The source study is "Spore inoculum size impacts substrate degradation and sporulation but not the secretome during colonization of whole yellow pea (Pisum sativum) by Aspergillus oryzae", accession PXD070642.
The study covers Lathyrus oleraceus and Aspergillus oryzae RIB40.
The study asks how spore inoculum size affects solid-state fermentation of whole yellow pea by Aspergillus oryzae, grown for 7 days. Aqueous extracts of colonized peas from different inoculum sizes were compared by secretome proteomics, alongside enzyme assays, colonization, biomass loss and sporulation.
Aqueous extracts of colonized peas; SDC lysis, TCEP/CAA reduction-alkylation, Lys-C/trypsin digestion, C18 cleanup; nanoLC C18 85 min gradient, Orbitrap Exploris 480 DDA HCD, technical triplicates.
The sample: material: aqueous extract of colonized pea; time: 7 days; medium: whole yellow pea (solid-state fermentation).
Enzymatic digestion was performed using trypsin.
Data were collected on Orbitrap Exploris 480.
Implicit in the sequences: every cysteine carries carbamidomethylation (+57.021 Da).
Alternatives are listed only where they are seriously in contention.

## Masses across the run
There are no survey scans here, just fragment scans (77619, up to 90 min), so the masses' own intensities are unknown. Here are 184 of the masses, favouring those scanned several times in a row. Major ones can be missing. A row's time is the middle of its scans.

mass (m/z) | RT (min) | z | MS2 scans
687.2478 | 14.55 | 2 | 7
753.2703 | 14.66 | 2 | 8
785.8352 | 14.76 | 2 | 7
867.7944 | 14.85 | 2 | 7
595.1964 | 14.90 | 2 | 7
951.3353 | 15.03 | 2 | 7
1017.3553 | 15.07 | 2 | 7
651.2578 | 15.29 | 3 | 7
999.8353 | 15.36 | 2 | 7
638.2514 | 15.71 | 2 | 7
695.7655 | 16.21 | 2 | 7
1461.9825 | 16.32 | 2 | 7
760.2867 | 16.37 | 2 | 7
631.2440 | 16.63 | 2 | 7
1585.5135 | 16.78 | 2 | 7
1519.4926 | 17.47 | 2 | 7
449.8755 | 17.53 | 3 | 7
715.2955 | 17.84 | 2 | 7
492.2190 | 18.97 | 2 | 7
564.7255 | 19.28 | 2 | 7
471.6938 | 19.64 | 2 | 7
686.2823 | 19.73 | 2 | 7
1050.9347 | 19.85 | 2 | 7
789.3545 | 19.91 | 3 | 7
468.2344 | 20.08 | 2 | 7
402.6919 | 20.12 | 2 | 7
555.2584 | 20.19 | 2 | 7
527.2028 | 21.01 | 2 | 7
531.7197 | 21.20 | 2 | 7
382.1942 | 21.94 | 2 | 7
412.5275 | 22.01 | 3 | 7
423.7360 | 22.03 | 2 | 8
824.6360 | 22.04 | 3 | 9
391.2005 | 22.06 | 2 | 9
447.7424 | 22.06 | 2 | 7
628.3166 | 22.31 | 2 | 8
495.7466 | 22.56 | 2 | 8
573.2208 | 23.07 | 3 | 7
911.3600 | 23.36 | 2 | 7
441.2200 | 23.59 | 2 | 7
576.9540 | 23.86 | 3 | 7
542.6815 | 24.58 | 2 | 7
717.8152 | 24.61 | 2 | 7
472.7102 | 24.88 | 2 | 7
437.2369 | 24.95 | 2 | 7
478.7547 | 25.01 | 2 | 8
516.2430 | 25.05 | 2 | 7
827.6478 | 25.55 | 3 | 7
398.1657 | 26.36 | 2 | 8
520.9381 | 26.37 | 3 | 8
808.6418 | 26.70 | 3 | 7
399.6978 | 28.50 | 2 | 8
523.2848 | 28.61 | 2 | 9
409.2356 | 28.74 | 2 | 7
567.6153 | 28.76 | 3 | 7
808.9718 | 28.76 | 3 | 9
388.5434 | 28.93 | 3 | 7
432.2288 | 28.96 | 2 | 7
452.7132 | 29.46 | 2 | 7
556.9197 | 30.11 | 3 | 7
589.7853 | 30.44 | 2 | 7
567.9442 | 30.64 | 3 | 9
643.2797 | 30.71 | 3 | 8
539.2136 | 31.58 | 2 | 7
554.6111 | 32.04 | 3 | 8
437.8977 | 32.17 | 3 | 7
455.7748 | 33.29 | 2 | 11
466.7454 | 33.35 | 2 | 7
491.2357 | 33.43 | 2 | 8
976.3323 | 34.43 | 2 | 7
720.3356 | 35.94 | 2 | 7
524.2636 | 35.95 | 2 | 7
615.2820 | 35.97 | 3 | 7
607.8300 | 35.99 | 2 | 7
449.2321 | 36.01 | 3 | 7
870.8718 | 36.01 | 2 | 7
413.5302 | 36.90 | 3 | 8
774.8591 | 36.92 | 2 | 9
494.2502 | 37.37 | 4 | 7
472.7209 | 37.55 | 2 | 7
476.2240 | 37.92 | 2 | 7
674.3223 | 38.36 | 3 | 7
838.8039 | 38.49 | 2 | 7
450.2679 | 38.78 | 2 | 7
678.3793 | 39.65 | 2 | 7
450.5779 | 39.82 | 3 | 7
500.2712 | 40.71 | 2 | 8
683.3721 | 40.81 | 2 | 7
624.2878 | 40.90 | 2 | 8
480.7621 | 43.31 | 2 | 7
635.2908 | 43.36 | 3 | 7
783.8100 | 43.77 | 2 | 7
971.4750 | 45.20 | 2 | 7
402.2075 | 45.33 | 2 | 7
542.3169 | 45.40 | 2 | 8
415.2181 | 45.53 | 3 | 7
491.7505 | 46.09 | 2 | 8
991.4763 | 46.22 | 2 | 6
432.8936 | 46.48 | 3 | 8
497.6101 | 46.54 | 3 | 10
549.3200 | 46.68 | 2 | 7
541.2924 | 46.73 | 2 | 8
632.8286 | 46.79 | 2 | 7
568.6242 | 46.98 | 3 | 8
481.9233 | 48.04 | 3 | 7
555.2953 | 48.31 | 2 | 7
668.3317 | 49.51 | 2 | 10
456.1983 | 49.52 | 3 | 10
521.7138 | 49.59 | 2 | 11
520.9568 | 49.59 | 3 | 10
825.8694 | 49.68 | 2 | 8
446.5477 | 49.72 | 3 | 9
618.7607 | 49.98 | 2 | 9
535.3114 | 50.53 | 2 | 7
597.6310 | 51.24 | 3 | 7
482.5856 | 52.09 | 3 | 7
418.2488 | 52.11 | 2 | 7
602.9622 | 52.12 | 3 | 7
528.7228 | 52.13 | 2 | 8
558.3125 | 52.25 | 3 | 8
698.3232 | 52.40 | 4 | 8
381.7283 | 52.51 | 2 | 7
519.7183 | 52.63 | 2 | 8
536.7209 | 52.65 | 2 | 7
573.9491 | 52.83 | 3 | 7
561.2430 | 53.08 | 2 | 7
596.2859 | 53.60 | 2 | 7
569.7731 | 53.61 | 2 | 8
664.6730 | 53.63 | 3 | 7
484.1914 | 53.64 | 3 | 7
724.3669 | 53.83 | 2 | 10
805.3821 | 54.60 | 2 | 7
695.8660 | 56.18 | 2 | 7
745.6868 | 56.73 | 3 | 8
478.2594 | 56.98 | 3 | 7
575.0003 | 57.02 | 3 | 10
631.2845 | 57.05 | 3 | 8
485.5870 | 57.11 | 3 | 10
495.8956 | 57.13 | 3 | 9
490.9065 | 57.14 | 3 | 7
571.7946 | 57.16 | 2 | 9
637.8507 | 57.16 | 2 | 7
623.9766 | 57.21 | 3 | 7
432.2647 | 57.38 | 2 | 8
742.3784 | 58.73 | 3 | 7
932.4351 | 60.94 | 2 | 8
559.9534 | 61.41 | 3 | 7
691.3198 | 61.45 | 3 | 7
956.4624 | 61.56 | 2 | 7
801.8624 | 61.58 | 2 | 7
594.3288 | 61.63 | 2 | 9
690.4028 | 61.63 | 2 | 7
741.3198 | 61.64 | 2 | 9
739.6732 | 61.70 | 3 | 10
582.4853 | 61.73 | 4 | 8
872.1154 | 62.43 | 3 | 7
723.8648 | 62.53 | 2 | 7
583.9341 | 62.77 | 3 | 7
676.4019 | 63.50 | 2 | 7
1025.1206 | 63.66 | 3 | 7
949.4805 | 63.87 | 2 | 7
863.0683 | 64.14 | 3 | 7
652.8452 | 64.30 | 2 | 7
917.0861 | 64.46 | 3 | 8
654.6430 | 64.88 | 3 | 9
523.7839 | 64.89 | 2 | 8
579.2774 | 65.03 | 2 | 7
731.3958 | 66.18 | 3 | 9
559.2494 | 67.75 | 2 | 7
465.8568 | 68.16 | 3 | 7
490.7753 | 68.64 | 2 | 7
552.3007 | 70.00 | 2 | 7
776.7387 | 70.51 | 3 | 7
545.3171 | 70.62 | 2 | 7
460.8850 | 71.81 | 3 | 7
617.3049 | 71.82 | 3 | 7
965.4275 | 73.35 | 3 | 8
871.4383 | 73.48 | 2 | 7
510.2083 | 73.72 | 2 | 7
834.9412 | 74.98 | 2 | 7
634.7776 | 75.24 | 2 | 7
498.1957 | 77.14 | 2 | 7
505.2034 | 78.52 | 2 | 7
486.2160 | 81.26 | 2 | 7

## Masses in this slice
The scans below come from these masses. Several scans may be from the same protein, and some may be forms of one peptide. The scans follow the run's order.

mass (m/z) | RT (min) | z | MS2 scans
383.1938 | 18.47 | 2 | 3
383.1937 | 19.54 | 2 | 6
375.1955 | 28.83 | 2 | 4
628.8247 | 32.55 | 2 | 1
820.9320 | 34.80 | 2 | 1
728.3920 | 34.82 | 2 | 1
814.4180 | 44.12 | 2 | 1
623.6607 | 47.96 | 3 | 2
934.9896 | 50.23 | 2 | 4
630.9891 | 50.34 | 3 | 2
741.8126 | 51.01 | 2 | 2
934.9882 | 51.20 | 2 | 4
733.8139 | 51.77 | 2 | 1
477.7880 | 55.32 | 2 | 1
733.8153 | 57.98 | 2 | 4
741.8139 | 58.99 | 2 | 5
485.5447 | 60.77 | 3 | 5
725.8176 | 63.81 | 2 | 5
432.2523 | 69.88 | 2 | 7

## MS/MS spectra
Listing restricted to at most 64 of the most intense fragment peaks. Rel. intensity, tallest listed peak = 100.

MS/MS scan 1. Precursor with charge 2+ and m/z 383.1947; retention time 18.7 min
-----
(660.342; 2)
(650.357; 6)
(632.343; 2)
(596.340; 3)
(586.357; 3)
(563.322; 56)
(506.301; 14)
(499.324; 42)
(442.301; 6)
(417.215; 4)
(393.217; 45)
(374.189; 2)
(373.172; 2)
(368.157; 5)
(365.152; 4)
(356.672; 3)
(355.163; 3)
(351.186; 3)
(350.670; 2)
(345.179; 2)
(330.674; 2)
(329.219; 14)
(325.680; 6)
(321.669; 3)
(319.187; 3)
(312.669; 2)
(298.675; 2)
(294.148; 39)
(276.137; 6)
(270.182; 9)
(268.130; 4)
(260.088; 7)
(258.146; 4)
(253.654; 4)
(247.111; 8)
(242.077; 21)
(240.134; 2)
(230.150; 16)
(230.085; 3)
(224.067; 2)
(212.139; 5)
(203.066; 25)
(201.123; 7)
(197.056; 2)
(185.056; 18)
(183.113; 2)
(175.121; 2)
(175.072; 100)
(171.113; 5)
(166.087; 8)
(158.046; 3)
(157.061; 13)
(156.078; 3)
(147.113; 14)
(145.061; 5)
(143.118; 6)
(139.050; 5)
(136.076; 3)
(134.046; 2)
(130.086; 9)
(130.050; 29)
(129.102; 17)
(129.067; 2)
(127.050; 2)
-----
Peak identities: 147.113 = y1 +K | 294.148 = y2 +M(ox) | 393.217 = y3 +V | 506.301 = y4 +L | 253.654 = y4(2+) | 563.322 = y5 +G | 650.357 = y6 +S | 325.680 = y6(2+) | 203.066 = b2 +DS | 260.088 = b3 +G | 373.172 = b4 +L | 129.102 = y1-H2O | 130.086 = y1-NH3 | 230.150 = y2-CH4SO | 276.137 = y2-H2O | 329.219 = y3-CH4SO | 442.301 = y4-CH4SO | 499.324 = y5-CH4SO | 586.357 = y6-CH4SO | 632.343 = y6-H2O | 185.056 = b2-H2O | 242.077 = b3-H2O | 355.163 = b4-H2O | 175.072 = a2 | 345.179 = a4 | 374.189 = precursor-H2O(2+) | 127.050 = int(SG-H2O) | 143.118 = int(GL-CO) | 145.061 = int(SG) | 171.113 = int(GL) | 240.134 = int(SGL-H2O) | 247.111 = int(VM(ox)) | 258.146 = int(SGL) | 270.182 = int(GLV) | 417.215 = int(GLVM(ox))
Rank 1: DSGLVM(ox)K
Reliability: 99%

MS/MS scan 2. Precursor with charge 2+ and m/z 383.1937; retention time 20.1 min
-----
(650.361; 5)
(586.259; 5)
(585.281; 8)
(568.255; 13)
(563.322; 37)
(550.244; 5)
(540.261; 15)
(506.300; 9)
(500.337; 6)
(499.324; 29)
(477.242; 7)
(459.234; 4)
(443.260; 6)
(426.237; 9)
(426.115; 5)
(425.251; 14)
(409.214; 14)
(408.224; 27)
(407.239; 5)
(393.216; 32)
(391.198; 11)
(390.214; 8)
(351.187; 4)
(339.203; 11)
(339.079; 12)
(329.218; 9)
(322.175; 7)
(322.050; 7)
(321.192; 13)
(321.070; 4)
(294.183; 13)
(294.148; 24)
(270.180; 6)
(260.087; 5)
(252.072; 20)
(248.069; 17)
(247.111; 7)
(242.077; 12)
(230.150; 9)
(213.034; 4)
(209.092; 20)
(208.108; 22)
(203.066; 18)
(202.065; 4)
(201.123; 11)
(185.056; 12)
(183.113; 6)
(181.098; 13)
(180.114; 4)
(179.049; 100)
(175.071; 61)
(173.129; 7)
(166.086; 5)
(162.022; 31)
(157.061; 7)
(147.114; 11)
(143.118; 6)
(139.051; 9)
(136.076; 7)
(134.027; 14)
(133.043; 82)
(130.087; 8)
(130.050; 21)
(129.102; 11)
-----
Same precursor as scan 1. Shared peaks include that scan's b2, b3, y1, y2, y3, y4 and y5.
Peak identities: 147.114 = y1 +K | 294.148 = y2 +M(ox) | 393.216 = y3 +V | 506.300 = y4 +L | 563.322 = y5 +G | 203.066 = b2 +DS | 260.087 = b3 +G | 129.102 = y1-H2O | 130.087 = y1-NH3 | 230.150 = y2-CH4SO | 329.218 = y3-CH4SO | 499.324 = y5-CH4SO | 185.056 = b2-H2O | 242.077 = b3-H2O | 175.071 = a2 | 270.180 = int(GLV)
Rank 1: DSGLVM(ox)K
Reliability: 99%

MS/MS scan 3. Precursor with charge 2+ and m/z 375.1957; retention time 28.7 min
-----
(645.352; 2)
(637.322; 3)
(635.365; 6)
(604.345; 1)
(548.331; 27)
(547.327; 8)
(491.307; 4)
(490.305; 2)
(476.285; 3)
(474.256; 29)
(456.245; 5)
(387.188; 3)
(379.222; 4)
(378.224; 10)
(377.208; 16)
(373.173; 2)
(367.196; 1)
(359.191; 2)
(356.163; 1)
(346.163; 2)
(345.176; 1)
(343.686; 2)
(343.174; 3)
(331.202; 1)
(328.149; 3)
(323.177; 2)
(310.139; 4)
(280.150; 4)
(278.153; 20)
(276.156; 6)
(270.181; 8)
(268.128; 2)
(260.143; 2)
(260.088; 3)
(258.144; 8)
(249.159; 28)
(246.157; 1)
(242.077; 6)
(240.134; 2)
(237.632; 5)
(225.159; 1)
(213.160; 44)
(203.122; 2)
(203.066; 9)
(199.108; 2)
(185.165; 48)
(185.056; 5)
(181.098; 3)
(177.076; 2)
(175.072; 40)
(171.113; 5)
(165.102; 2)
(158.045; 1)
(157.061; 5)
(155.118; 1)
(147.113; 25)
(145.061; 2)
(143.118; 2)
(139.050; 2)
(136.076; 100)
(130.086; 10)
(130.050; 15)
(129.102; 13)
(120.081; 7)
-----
Against scan 2, the neutral mass is about 16.00 Da lighter. Shared peaks include scan 2's b2, b3 and y1. Shifted by that mass: that scan's y2 to 278.153, y4 to 490.305, y5 to 547.327.
Peak identities: 147.113 = y1 +K | 278.153 = y2 +M | 490.305 = y4 +LV | 547.327 = y5 +G | 203.066 = b2 +DS | 260.088 = b3 +G | 373.173 = b4 +L | 129.102 = y1-H2O | 130.086 = y1-NH3 | 260.143 = y2-H2O | 185.056 = b2-H2O | 242.077 = b3-H2O | 175.072 = a2 | 345.176 = a4 | 240.134 = int(SGL-H2O) | 258.144 = int(SGL) | 270.181 = int(GLV)
Rank 1: DSGLVMK
Reliability: 98%

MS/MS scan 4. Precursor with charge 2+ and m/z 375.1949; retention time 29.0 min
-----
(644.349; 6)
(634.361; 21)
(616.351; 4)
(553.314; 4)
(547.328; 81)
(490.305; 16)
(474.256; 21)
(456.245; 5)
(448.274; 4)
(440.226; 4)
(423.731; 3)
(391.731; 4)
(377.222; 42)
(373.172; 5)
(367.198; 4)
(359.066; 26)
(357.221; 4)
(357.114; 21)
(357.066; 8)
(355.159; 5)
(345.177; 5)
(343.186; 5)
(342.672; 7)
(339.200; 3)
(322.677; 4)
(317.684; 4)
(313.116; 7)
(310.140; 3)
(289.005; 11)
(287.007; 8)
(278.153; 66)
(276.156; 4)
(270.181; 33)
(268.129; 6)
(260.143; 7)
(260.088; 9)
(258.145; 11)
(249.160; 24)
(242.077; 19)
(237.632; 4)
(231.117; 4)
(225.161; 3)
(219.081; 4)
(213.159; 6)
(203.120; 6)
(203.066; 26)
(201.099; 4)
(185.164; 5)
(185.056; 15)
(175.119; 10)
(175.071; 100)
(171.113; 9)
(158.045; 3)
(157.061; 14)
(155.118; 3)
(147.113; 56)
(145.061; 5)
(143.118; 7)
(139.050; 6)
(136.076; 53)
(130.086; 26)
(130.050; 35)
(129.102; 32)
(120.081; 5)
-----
The same precursor as scan 3 and at about the same time. The peaks in common include scan 3's b2, b3, b4, y1, y2, y4 and y5.
Peak identities: 147.113 = y1 +K | 278.153 = y2 +M | 377.222 = y3 +V | 490.305 = y4 +L | 547.328 = y5 +G | 634.361 = y6 +S | 317.684 = y6(2+) | 203.066 = b2 +DS | 260.088 = b3 +G | 373.172 = b4 +L | 129.102 = y1-H2O | 130.086 = y1-NH3 | 260.143 = y2-H2O | 616.351 = y6-H2O | 185.056 = b2-H2O | 242.077 = b3-H2O | 355.159 = b4-H2O | 175.071 = a2 | 345.177 = a4 | 143.118 = int(GL-CO) | 145.061 = int(SG) | 171.113 = int(GL) | 185.164 = int(LV-CO) | 203.120 = int(VM-CO) | 213.159 = int(LV) | 231.117 = int(VM) | 258.145 = int(SGL) | 270.181 = int(GLV)
Rank 1: DSGLVMK
Reliability: 99%

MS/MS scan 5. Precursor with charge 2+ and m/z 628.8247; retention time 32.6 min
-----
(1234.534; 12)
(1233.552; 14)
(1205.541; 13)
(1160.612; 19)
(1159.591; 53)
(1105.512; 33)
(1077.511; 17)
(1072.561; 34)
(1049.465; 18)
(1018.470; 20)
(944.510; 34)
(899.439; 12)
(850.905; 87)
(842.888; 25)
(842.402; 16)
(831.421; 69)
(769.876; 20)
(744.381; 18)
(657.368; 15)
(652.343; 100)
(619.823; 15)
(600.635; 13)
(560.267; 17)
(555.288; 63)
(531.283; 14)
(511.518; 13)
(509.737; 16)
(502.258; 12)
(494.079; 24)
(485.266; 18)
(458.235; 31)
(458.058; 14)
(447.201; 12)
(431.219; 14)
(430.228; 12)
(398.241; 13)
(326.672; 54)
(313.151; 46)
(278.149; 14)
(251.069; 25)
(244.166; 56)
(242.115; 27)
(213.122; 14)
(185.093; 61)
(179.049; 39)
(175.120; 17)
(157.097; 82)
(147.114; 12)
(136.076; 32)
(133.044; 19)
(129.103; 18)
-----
Peak identities: 147.114 = y1 +K | 244.166 = y2 +P | 430.228 = y4 +GE | 657.368 = y7 +GGL | 744.381 = y8 +S | 831.421 = y9 +S | 944.510 = y10 +L | 1072.561 = y12 +GA | 1159.591 = y13 +S | 185.093 = b2 +PS | 242.115 = b3 +G | 313.151 = b4 +A | 129.103 = y1-H2O | 157.097 = a2 | 619.823 = precursor-H2O(2+)
Rank 1: PSGALSSGGLGEPK
Reliability: 99%

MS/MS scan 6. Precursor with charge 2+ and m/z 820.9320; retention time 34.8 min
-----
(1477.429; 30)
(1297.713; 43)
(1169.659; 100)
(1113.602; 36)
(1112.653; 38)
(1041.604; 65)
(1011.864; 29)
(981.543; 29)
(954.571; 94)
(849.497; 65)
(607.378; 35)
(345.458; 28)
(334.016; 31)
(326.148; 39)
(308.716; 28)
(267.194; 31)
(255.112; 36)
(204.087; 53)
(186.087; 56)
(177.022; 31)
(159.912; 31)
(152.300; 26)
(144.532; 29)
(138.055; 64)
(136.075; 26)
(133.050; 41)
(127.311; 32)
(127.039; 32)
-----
Peak identities: 954.571 = y10 | 1041.604 = y11 +S | 1112.653 = y12 +A | 1169.659 = y13 +G | 1297.713 = y14 +Q | 186.087 = b2 +GQ | 255.112 = b3-H2O | 326.148 = b4-H2O
Rank 1: GQSAQGASPGVVIASPSK
Reliability: 90%

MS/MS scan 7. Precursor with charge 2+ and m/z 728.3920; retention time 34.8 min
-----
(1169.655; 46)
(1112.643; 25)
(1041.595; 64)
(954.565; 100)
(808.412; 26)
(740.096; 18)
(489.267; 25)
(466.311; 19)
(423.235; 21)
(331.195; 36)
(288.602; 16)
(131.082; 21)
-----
Compared with scan 6, the neutral mass is about 185.08 Da lighter. The peaks in common include scan 6's y10, y11, y12 and y13.
Peak identities: 331.195 = y3 +PSK | 489.267 = y5 +AS | 954.565 = y10 | 1041.595 = y11 +S | 1112.643 = y12 +A | 1169.655 = y13 +G | 131.082 = a2
Rank 1: SAQGASPGVVIASPSK
Reliability: 90%

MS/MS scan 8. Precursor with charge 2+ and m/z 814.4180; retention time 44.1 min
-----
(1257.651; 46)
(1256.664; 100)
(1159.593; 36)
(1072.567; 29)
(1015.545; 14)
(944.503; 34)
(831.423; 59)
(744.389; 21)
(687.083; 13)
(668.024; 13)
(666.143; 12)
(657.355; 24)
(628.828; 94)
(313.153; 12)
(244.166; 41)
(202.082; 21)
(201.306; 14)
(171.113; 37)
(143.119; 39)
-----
Relative to scan 5, this peptide measures about 371.19 Da heavier. The peaks in common include that scan's y2, y7, y8, y9, y10, y12 and y13.
Peak identities: 244.166 = y2 +PK | 657.355 = y7 | 744.389 = y8 +S | 831.423 = y9 +S | 944.503 = y10 +L | 1015.545 = y11 +A | 1072.567 = y12 +G | 1159.593 = y13 +S | 628.828 = y14(2+) +P | 171.113 = b2 +GI | 143.119 = a2 | 202.082 = int(SN) | 313.153 = int(PSGA)
Rank 1: GISNPSGALSSGGLGEPK
Reliability: 99%

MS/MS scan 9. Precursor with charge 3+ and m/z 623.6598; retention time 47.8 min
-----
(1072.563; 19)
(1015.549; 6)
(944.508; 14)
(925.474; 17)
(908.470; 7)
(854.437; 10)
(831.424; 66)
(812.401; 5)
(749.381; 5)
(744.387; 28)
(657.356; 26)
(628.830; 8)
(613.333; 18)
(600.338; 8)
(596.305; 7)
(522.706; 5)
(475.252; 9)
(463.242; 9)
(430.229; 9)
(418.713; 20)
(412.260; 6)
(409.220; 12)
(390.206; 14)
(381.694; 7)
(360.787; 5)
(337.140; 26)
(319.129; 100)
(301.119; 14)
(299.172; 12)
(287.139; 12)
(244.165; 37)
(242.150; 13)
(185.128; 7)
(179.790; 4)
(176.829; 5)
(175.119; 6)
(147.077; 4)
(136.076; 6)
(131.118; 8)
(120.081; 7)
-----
Compared with scan 8, this peptide measures about 241.14 Da heavier. The peaks in common include that scan's y2, y7, y8, y9, y10, y11, y12 and y14(2+). Shifted by that mass: that scan's b2 to 412.260 (b4 here).
Peak identities: 244.165 = y2 +PK | 430.229 = y4 +GE | 600.338 = y6 +GL | 657.356 = y7 +G | 744.387 = y8 +S | 831.424 = y9 +S | 944.508 = y10 +L | 1015.549 = y11 +A | 1072.563 = y12 +G | 628.830 = y14(2+) +PS | 242.150 = b2 +IQ | 299.172 = b3 +G | 412.260 = b4 +I | 613.333 = b6 +SN | 854.437 = b9 +PSG | 925.474 = b10 +A | 596.305 = b6-NH3 | 185.128 = int(AL)
Rank 1: IQGISNPSGALSSGGLGEPK
Reliability: 99%

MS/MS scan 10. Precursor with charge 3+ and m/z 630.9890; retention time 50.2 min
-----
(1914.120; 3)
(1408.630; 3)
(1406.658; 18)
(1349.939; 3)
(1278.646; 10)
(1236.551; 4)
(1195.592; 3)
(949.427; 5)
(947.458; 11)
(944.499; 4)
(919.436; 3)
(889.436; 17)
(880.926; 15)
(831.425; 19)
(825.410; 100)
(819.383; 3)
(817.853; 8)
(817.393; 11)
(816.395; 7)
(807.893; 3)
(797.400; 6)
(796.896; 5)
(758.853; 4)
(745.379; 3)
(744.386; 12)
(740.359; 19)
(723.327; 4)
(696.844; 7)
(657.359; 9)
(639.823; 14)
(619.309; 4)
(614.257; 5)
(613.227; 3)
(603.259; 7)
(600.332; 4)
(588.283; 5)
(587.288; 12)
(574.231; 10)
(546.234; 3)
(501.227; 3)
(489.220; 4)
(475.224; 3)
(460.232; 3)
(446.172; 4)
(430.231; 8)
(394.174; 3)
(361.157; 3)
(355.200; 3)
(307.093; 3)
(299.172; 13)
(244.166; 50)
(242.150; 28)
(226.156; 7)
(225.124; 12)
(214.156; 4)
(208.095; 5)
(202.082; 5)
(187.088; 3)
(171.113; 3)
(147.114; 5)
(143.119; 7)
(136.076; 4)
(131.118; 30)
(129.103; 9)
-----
Peak identities: nothing assigned
Rank 1: no peptide assigned

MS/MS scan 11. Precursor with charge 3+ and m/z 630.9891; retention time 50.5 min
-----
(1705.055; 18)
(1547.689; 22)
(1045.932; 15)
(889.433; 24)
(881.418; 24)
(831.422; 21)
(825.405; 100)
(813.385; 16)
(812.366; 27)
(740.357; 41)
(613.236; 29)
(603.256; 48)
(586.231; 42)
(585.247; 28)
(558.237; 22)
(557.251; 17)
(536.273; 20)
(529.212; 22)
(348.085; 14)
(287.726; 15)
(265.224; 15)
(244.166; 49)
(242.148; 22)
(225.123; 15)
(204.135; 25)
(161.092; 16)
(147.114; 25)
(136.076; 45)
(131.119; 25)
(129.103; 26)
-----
Peak identities: 147.114 = y1 +K | 244.166 = y2 +P | 740.357 = y16(2+) | 825.405 = y18(2+) +GI | 889.433 = y19(2+) +Q | 242.148 = b2 +IQ | 129.103 = y1-H2O | 225.123 = b2-NH3
Rank 1: IQGISNPSGALSSGGLGEPK plus a sodium ion in place of a proton (+21.982 Da), site not determined
Reliability: 40%
Not ruled out: something unlisted (60%)

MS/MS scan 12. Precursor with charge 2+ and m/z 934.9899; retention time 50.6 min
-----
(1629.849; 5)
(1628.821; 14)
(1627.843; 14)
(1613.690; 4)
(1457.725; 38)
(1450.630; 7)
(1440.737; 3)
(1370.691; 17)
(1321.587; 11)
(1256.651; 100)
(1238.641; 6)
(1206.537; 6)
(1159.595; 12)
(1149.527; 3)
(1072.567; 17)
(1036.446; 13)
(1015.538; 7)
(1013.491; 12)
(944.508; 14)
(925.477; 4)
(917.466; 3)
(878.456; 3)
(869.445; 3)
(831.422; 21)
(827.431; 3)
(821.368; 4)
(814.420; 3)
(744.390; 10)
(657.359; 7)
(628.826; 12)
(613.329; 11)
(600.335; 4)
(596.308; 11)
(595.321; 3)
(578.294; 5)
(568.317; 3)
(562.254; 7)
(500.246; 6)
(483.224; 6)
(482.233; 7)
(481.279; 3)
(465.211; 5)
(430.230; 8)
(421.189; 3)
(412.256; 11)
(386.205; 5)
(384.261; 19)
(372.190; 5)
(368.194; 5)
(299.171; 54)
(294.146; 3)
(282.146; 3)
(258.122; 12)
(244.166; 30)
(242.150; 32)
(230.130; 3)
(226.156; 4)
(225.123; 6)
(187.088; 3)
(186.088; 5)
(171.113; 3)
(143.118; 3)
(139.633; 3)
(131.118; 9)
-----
Same neutral mass as scan 9, at another charge, but 3 min later. Shared peaks include scan 9's y6, y7, y8, y9, y10, y11, y12 and y14(2+).
Peak identities: 244.166 = y2 +PK | 430.230 = y4 +GE | 600.335 = y6 +GL | 657.359 = y7 +G | 744.390 = y8 +S | 831.422 = y9 +S | 944.508 = y10 +L | 1015.538 = y11 +A | 1072.567 = y12 +G | 1159.595 = y13 +S | 1256.651 = y14 +P | 628.826 = y14(2+) | 1370.691 = y15 +N | 1457.725 = y16 +S | 1627.843 = y18 +GI | 814.420 = y18(2+) | 878.456 = y19(2+) +Q | 242.150 = b2 +IQ | 299.171 = b3 +G | 412.256 = b4 +I | 613.329 = b6 +SN | 925.477 = b10 | 226.156 = y2-H2O | 1238.641 = y14-H2O | 869.445 = y19-H2O(2+) | 225.123 = b2-NH3 | 282.146 = b3-NH3 | 481.279 = b5-H2O | 595.321 = b6-H2O | 596.308 = b6-NH3 | 384.261 = a4 | 143.118 = int(GI-CO) | 171.113 = int(GI) | 186.088 = int(QG) | 372.190 = int(GISN) | 386.205 = int(QGIS)
Rank 1: IQGISNPSGALSSGGLGEPK
Reliability: 99%

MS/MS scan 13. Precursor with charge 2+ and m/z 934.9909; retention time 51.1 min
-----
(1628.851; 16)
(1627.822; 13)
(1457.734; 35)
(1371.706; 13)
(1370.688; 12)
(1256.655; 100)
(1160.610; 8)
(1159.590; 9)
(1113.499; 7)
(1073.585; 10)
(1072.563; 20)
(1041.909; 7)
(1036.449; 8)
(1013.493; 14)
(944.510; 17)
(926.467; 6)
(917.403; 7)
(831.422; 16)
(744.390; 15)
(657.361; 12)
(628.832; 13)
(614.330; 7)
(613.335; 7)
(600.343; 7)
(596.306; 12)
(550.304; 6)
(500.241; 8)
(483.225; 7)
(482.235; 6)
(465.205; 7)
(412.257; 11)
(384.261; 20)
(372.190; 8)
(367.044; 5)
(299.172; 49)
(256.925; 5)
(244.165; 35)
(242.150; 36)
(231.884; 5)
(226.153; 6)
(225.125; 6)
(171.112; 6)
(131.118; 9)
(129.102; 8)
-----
Same precursor as scan 12 and at about the same time. Recurring here: that scan's y10, y12, y13, y14, y14(2+), y15, y16 and y18.
Peak identities: 244.165 = y2 +PK | 600.343 = y6 | 657.361 = y7 +G | 744.390 = y8 +S | 831.422 = y9 +S | 944.510 = y10 +L | 1072.563 = y12 +GA | 1159.590 = y13 +S | 1256.655 = y14 +P | 628.832 = y14(2+) | 1370.688 = y15 +N | 1457.734 = y16 +S | 1627.822 = y18 +GI | 242.150 = b2 +IQ | 299.172 = b3 +G | 412.257 = b4 +I | 613.335 = b6 +SN | 129.102 = y1-H2O | 225.125 = b2-NH3 | 596.306 = b6-NH3 | 384.261 = a4 | 926.467 = precursor-NH3(2+) | 171.112 = int(GI) | 372.190 = int(GISN)
Rank 1: IQGISNPSGALSSGGLGEPK
Reliability: 99%

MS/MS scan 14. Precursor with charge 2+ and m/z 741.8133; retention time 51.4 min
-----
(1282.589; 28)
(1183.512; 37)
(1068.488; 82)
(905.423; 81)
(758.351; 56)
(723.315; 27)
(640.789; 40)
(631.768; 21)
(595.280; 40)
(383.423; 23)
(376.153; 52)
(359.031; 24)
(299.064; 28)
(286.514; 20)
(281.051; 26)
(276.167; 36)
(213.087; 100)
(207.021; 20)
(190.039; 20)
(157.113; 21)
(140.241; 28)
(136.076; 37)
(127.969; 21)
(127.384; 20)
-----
Peak identities: 276.167 = y2 +TR | 595.280 = y4 +TW(diox) | 758.351 = y5 +Y | 905.423 = y6 +F | 1068.488 = y7 +Y | 1183.512 = y8 +D | 640.789 = y9(2+) +P | 631.768 = y9-H2O(2+) | 213.087 = int(DP) | 376.153 = int(PDY) | 136.076 = imm. Y
Rank 1: SDPDYFYTW(diox)TR
Reliability: 85%
Not ruled out: something unlisted (15%)

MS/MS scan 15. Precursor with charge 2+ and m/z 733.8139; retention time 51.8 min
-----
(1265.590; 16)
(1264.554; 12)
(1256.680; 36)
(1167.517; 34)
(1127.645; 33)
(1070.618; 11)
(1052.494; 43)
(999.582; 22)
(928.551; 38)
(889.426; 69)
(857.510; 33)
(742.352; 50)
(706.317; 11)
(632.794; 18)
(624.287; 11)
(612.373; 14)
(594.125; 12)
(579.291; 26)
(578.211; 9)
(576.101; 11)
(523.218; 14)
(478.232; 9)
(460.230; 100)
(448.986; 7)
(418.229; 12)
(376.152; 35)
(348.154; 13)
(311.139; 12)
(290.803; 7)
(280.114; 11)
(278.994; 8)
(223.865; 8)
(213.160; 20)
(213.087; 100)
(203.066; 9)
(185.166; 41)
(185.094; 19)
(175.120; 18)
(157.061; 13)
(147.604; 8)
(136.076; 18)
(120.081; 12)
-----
Compared with scan 14, the neutral mass is about 16.00 Da lighter. Moved by the same mass: scan 14's y4 to 579.291, y5 to 742.352, y6 to 889.426, y7 to 1052.494, y8 to 1167.517.
Peak identities: 175.120 = y1 +R | 579.291 = y4 +TW(ox)T | 742.352 = y5 +Y | 889.426 = y6 +F | 1052.494 = y7 +Y | 1167.517 = y8 +D | 1264.554 = y9 +P | 632.794 = y9(2+) | 203.066 = b2 +SD | 578.211 = b5 +PDY | 460.230 = y3-H2O | 185.094 = int(DP-CO) | 213.087 = int(DP) | 311.139 = int(YF) | 376.152 = int(PDY) | 523.218 = int(PDYF) | 120.081 = imm. F | 136.076 = imm. Y
Rank 1: SDPDYFYTW(ox)TR
Reliability: 70%
Not ruled out: something unlisted (30%)

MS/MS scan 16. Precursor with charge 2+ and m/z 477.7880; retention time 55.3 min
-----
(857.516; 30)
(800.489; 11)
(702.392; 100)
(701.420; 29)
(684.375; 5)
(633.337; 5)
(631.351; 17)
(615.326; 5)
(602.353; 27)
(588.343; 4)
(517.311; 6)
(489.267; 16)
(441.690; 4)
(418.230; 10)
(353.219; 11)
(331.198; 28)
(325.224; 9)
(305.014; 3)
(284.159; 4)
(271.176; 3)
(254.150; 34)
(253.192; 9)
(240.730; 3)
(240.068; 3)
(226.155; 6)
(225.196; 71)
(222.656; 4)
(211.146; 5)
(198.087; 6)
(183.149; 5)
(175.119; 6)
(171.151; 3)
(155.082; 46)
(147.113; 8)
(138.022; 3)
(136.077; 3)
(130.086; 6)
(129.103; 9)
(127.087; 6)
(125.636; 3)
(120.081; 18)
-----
Peak identities: 147.113 = y1 +K | 331.198 = y3 +PS | 418.230 = y4 +S | 489.267 = y5 +A | 602.353 = y6 +I | 701.420 = y7 +V | 800.489 = y8 +V | 857.516 = y9 +G | 155.082 = b2 +PG | 254.150 = b3 +V | 353.219 = b4 +V | 129.103 = y1-H2O | 130.086 = y1-NH3 | 127.087 = a2 | 226.155 = a3 | 325.224 = a4
Rank 1: PGVVIASPSK
Reliability: 90%

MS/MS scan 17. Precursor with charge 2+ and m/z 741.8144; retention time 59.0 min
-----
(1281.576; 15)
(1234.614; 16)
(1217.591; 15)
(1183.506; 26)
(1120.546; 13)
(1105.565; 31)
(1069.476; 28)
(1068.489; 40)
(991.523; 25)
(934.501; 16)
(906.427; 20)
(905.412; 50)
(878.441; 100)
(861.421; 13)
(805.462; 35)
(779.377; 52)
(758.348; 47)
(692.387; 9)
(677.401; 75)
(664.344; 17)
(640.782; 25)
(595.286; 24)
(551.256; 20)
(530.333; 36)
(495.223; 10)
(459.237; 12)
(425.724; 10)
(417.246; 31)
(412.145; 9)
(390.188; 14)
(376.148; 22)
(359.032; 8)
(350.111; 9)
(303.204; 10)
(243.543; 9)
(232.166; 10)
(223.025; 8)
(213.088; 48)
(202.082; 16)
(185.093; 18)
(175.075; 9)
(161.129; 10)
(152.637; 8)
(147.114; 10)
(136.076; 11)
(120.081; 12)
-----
The same precursor as scan 14, but 8 min later. Shared peaks include scan 14's y4, y5, y6, y7, y8 and y9(2+).
Peak identities: 595.286 = y4 | 758.348 = y5 +Y | 905.412 = y6 +F | 1068.489 = y7 +Y | 1183.506 = y8 +D | 640.782 = y9(2+) +P | 175.075 = a2 | 376.148 = int(PDY) | 120.081 = imm. F | 136.076 = imm. Y
Rank 1: SDPDYFYTW(diox)TR
Reliability: 85%
Not ruled out: something unlisted (15%)

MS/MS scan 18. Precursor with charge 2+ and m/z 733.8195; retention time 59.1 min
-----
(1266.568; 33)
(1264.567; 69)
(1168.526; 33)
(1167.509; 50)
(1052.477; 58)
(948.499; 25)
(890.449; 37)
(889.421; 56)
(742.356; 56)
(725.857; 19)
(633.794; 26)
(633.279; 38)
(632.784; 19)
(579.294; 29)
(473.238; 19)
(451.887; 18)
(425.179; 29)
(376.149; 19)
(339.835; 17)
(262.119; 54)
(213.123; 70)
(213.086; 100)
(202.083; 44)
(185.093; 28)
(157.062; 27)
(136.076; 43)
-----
Peak identities: 579.294 = y4 | 742.356 = y5 +Y | 889.421 = y6 +F | 1052.477 = y7 +Y | 1167.509 = y8 +D | 1264.567 = y9 +P | 632.784 = y9(2+) | 376.149 = int(PDY) | 136.076 = imm. Y
Rank 1: SDPDYFYTW(ox)TR
Reliability: 35%
Not ruled out: something unlisted (65%)

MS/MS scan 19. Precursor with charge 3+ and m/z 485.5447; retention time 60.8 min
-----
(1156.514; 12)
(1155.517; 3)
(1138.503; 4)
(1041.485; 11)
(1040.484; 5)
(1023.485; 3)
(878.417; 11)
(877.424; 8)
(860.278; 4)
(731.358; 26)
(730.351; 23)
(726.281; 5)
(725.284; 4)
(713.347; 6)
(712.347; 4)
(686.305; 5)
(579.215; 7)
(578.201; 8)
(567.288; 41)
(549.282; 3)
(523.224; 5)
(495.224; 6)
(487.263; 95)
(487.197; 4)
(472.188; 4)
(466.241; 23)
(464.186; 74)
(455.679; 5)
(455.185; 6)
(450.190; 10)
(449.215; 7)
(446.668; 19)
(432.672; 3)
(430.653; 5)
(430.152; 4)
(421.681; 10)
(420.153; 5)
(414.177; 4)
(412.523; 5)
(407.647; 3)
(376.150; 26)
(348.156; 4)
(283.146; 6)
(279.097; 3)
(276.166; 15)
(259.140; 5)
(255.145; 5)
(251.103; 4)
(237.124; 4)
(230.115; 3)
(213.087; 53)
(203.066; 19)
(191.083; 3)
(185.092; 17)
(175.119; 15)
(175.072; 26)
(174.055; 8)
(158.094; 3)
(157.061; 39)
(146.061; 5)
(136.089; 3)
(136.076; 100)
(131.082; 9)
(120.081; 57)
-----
Compared with scan 14, this peptide measures about 28.00 Da lighter. Recurring here: that scan's y2. Moved by the same mass: scan 14's y4 to 567.288, y5 to 730.351, y6 to 877.424, y7 to 1040.484, y8 to 1155.517.
Peak identities: 175.119 = y1 +R | 276.166 = y2 +T | 466.241 = y3 +W(kyn) | 567.288 = y4 +T | 730.351 = y5 +Y | 877.424 = y6 +F | 1040.484 = y7 +Y | 1155.517 = y8 +D | 203.066 = b2 +SD | 725.284 = b6 | 158.094 = y1-NH3 | 259.140 = y2-NH3 | 449.215 = y3-NH3 | 549.282 = y4-H2O | 712.347 = y5-H2O | 175.072 = a2 | 185.092 = int(DP-CO) | 213.087 = int(DP) | 251.103 = int(DY-CO) | 279.097 = int(DY) | 376.150 = int(PDY) | 120.081 = imm. F | 136.076 = imm. Y
Rank 1: SDPDYFYTW(kyn)TR
Reliability: 90%

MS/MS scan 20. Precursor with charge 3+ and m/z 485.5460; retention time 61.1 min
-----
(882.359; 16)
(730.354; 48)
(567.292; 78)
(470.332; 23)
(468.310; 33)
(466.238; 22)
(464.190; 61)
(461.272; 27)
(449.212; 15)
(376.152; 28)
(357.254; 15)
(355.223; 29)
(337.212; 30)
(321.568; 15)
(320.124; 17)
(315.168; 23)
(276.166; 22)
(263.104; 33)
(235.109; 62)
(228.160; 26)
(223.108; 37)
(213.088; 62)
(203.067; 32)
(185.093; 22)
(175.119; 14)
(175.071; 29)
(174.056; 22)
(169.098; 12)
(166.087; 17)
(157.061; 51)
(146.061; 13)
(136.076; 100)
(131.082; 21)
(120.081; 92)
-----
Same precursor as scan 19 and at about the same time. The peaks in common include scan 19's b2, y1, y2, y3, y4 and y5.
Peak identities: 175.119 = y1 +R | 276.166 = y2 +T | 466.238 = y3 +W(kyn) | 567.292 = y4 +T | 730.354 = y5 +Y | 203.067 = b2 +SD | 449.212 = y3-NH3 | 175.071 = a2 | 376.152 = int(PDY) | 120.081 = imm. F | 136.076 = imm. Y
Rank 1: SDPDYFYTW(kyn)TR
Reliability: 90%

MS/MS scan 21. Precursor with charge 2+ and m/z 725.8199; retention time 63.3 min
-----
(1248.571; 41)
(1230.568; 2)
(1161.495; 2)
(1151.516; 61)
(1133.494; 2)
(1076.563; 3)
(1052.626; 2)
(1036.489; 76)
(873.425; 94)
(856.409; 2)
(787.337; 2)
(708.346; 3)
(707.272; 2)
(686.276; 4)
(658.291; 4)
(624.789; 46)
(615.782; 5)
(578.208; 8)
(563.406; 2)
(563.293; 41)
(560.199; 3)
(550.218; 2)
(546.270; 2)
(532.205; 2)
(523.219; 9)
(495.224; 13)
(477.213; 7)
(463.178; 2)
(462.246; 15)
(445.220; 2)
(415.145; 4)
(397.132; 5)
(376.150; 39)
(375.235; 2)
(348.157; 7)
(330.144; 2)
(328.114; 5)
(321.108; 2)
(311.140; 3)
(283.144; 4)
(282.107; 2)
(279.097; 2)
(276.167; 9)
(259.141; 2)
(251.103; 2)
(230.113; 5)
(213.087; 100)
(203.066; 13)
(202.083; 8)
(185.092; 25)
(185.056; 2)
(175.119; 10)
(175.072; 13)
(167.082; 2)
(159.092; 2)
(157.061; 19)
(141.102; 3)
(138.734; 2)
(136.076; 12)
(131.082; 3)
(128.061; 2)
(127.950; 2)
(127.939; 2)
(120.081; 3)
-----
Relative to scan 19, this peptide measures about 3.99 Da lighter. Shared peaks include scan 19's b2, y1 and y2. Moved by the same mass: that scan's y3 to 462.246, y4 to 563.293, y6 to 873.425, y7 to 1036.489, y8 to 1151.516.
Peak identities: 175.119 = y1 +R | 276.167 = y2 +T | 462.246 = y3 +W | 563.293 = y4 +T | 873.425 = y6 +FY | 1036.489 = y7 +Y | 1151.516 = y8 +D | 1248.571 = y9 +P | 624.789 = y9(2+) | 203.066 = b2 +SD | 415.145 = b4 +PD | 578.208 = b5 +Y | 259.141 = y2-NH3 | 445.220 = y3-NH3 | 546.270 = y4-NH3 | 708.346 = y5-H2O | 1230.568 = y9-H2O | 615.782 = y9-H2O(2+) | 185.056 = b2-H2O | 282.107 = b3-H2O | 397.132 = b4-H2O | 560.199 = b5-H2O | 707.272 = b6-H2O | 175.072 = a2 | 550.218 = a5 | 185.092 = int(DP-CO) | 213.087 = int(DP) | 251.103 = int(DY-CO) | 279.097 = int(DY) | 283.144 = int(YF-CO) | 311.140 = int(YF) | 328.114 = int(DPD) | 376.150 = int(PDY) | 523.219 = int(PDYF) | 120.081 = imm. F | 136.076 = imm. Y | 159.092 = imm. W
Rank 1: SDPDYFYTWTR
Reliability: 99%

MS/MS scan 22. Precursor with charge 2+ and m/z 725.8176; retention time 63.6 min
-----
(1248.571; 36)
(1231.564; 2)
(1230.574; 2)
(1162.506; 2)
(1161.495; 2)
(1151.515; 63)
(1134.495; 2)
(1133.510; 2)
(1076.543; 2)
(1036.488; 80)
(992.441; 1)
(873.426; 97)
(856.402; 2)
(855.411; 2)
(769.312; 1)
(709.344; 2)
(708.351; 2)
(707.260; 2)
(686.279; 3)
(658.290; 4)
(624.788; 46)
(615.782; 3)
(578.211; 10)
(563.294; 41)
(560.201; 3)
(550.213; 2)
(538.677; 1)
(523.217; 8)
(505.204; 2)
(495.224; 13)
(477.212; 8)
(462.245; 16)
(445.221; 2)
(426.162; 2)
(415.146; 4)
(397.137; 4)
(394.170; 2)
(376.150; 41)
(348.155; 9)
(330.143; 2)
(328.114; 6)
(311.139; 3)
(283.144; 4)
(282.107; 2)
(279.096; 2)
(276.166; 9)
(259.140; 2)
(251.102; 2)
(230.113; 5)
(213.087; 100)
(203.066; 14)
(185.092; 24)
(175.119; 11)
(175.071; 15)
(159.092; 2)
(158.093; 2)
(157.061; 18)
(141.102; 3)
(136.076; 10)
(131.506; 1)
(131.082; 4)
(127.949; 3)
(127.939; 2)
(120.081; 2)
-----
Same precursor as scan 21 and at about the same time. Recurring here: that scan's y2, y3, y4, y6, y7, y8, y9 and y9(2+).
Peak identities: 175.119 = y1 +R | 276.166 = y2 +T | 462.245 = y3 +W | 563.294 = y4 +T | 873.426 = y6 +FY | 1036.488 = y7 +Y | 1151.515 = y8 +D | 1248.571 = y9 +P | 624.788 = y9(2+) | 203.066 = b2 +SD | 415.146 = b4 +PD | 578.211 = b5 +Y | 158.093 = y1-NH3 | 259.140 = y2-NH3 | 445.221 = y3-NH3 | 708.351 = y5-H2O | 855.411 = y6-H2O | 856.402 = y6-NH3 | 1133.510 = y8-H2O | 1134.495 = y8-NH3 | 615.782 = y9-H2O(2+) | 282.107 = b3-H2O | 397.137 = b4-H2O | 560.201 = b5-H2O | 707.260 = b6-H2O | 175.071 = a2 | 550.213 = a5 | 185.092 = int(DP-CO) | 213.087 = int(DP) | 251.102 = int(DY-CO) | 279.096 = int(DY) | 283.144 = int(YF-CO) | 311.139 = int(YF) | 328.114 = int(DPD) | 376.150 = int(PDY) | 426.162 = int(DYF) | 523.217 = int(PDYF) | 686.279 = int(PDYFY) | 120.081 = imm. F | 136.076 = imm. Y | 159.092 = imm. W
Rank 1: SDPDYFYTWTR
Reliability: 99%

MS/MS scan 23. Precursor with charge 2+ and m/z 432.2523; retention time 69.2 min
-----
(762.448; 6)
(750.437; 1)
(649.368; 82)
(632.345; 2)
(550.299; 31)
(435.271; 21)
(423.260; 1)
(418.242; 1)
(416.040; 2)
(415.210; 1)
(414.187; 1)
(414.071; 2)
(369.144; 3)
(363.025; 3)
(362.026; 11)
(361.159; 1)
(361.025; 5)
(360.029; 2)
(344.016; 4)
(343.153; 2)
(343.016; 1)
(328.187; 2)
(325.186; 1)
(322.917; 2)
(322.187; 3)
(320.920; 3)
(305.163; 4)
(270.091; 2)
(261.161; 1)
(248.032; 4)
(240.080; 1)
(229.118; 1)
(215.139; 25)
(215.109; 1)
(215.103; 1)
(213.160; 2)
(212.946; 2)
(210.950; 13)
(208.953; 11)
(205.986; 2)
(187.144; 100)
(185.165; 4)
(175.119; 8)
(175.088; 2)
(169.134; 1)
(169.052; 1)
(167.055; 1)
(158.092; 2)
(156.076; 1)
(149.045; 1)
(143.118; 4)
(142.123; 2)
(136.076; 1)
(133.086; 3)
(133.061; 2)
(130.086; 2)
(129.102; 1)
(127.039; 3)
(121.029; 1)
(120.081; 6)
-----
Peak identities: 175.119 = y1 +R | 322.187 = y2 +F | 435.271 = y3 +L | 550.299 = y4 +D | 649.368 = y5 +V | 325.186 = y5(2+) | 762.448 = y6 +L | 215.139 = b2 +TL | 158.092 = y1-NH3 | 305.163 = y2-NH3 | 418.242 = y3-NH3 | 632.345 = y5-NH3 | 187.144 = a2 | 185.165 = int(LV-CO) | 213.160 = int(LV) | 215.103 = int(VD) | 229.118 = int(DL) | 261.161 = int(LF) | 328.187 = int(LVD) | 120.081 = imm. F
Rank 1: TLVDLFR
Reliability: 99%

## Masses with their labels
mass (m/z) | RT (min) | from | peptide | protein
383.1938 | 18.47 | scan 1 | DSGLVM(ox)K | glaA
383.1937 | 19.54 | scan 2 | DSGLVM(ox)K | glaA
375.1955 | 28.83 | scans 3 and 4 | DSGLVMK | glaA
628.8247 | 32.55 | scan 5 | PSGALSSGGLGEPK | glaA
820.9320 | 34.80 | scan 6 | GQSAQGASPGVVIASPSK | glaA
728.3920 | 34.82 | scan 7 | SAQGASPGVVIASPSK | glaA
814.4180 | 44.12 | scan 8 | GISNPSGALSSGGLGEPK | glaA
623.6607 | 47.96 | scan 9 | IQGISNPSGALSSGGLGEPK | glaA
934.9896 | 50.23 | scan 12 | IQGISNPSGALSSGGLGEPK | glaA
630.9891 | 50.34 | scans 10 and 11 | IQGISNPSGALSSGGLGEPK + a sodium ion in place of a proton (+21.982 Da) (site open) (only a guess) | glaA, if the peptide is right
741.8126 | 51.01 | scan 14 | SDPDYFYTW(diox)TR | glaA
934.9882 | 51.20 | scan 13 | IQGISNPSGALSSGGLGEPK | glaA
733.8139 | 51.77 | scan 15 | SDPDYFYTW(ox)TR (uncertain) | glaA, if the peptide is right
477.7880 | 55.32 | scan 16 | PGVVIASPSK | glaA
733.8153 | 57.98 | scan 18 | SDPDYFYTW(ox)TR (only a guess) | glaA, if the peptide is right
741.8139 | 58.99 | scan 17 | SDPDYFYTW(diox)TR | glaA
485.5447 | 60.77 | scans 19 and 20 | SDPDYFYTW(kyn)TR | glaA
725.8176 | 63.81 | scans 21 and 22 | SDPDYFYTWTR | glaA
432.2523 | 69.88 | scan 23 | TLVDLFR | glaA

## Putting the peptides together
- Scans 1, 2, 3, 4, 5, 6, 7, 8, 9, 12, 13, 14, 16, 17, 19, 20, 21, 22 and 23: 9 peptides of Glucoamylase (glaA, P36914). These scans cover residues 53-95 and 115-134 of its 612 residues. Scans 11, 15 and 18 may belong here too.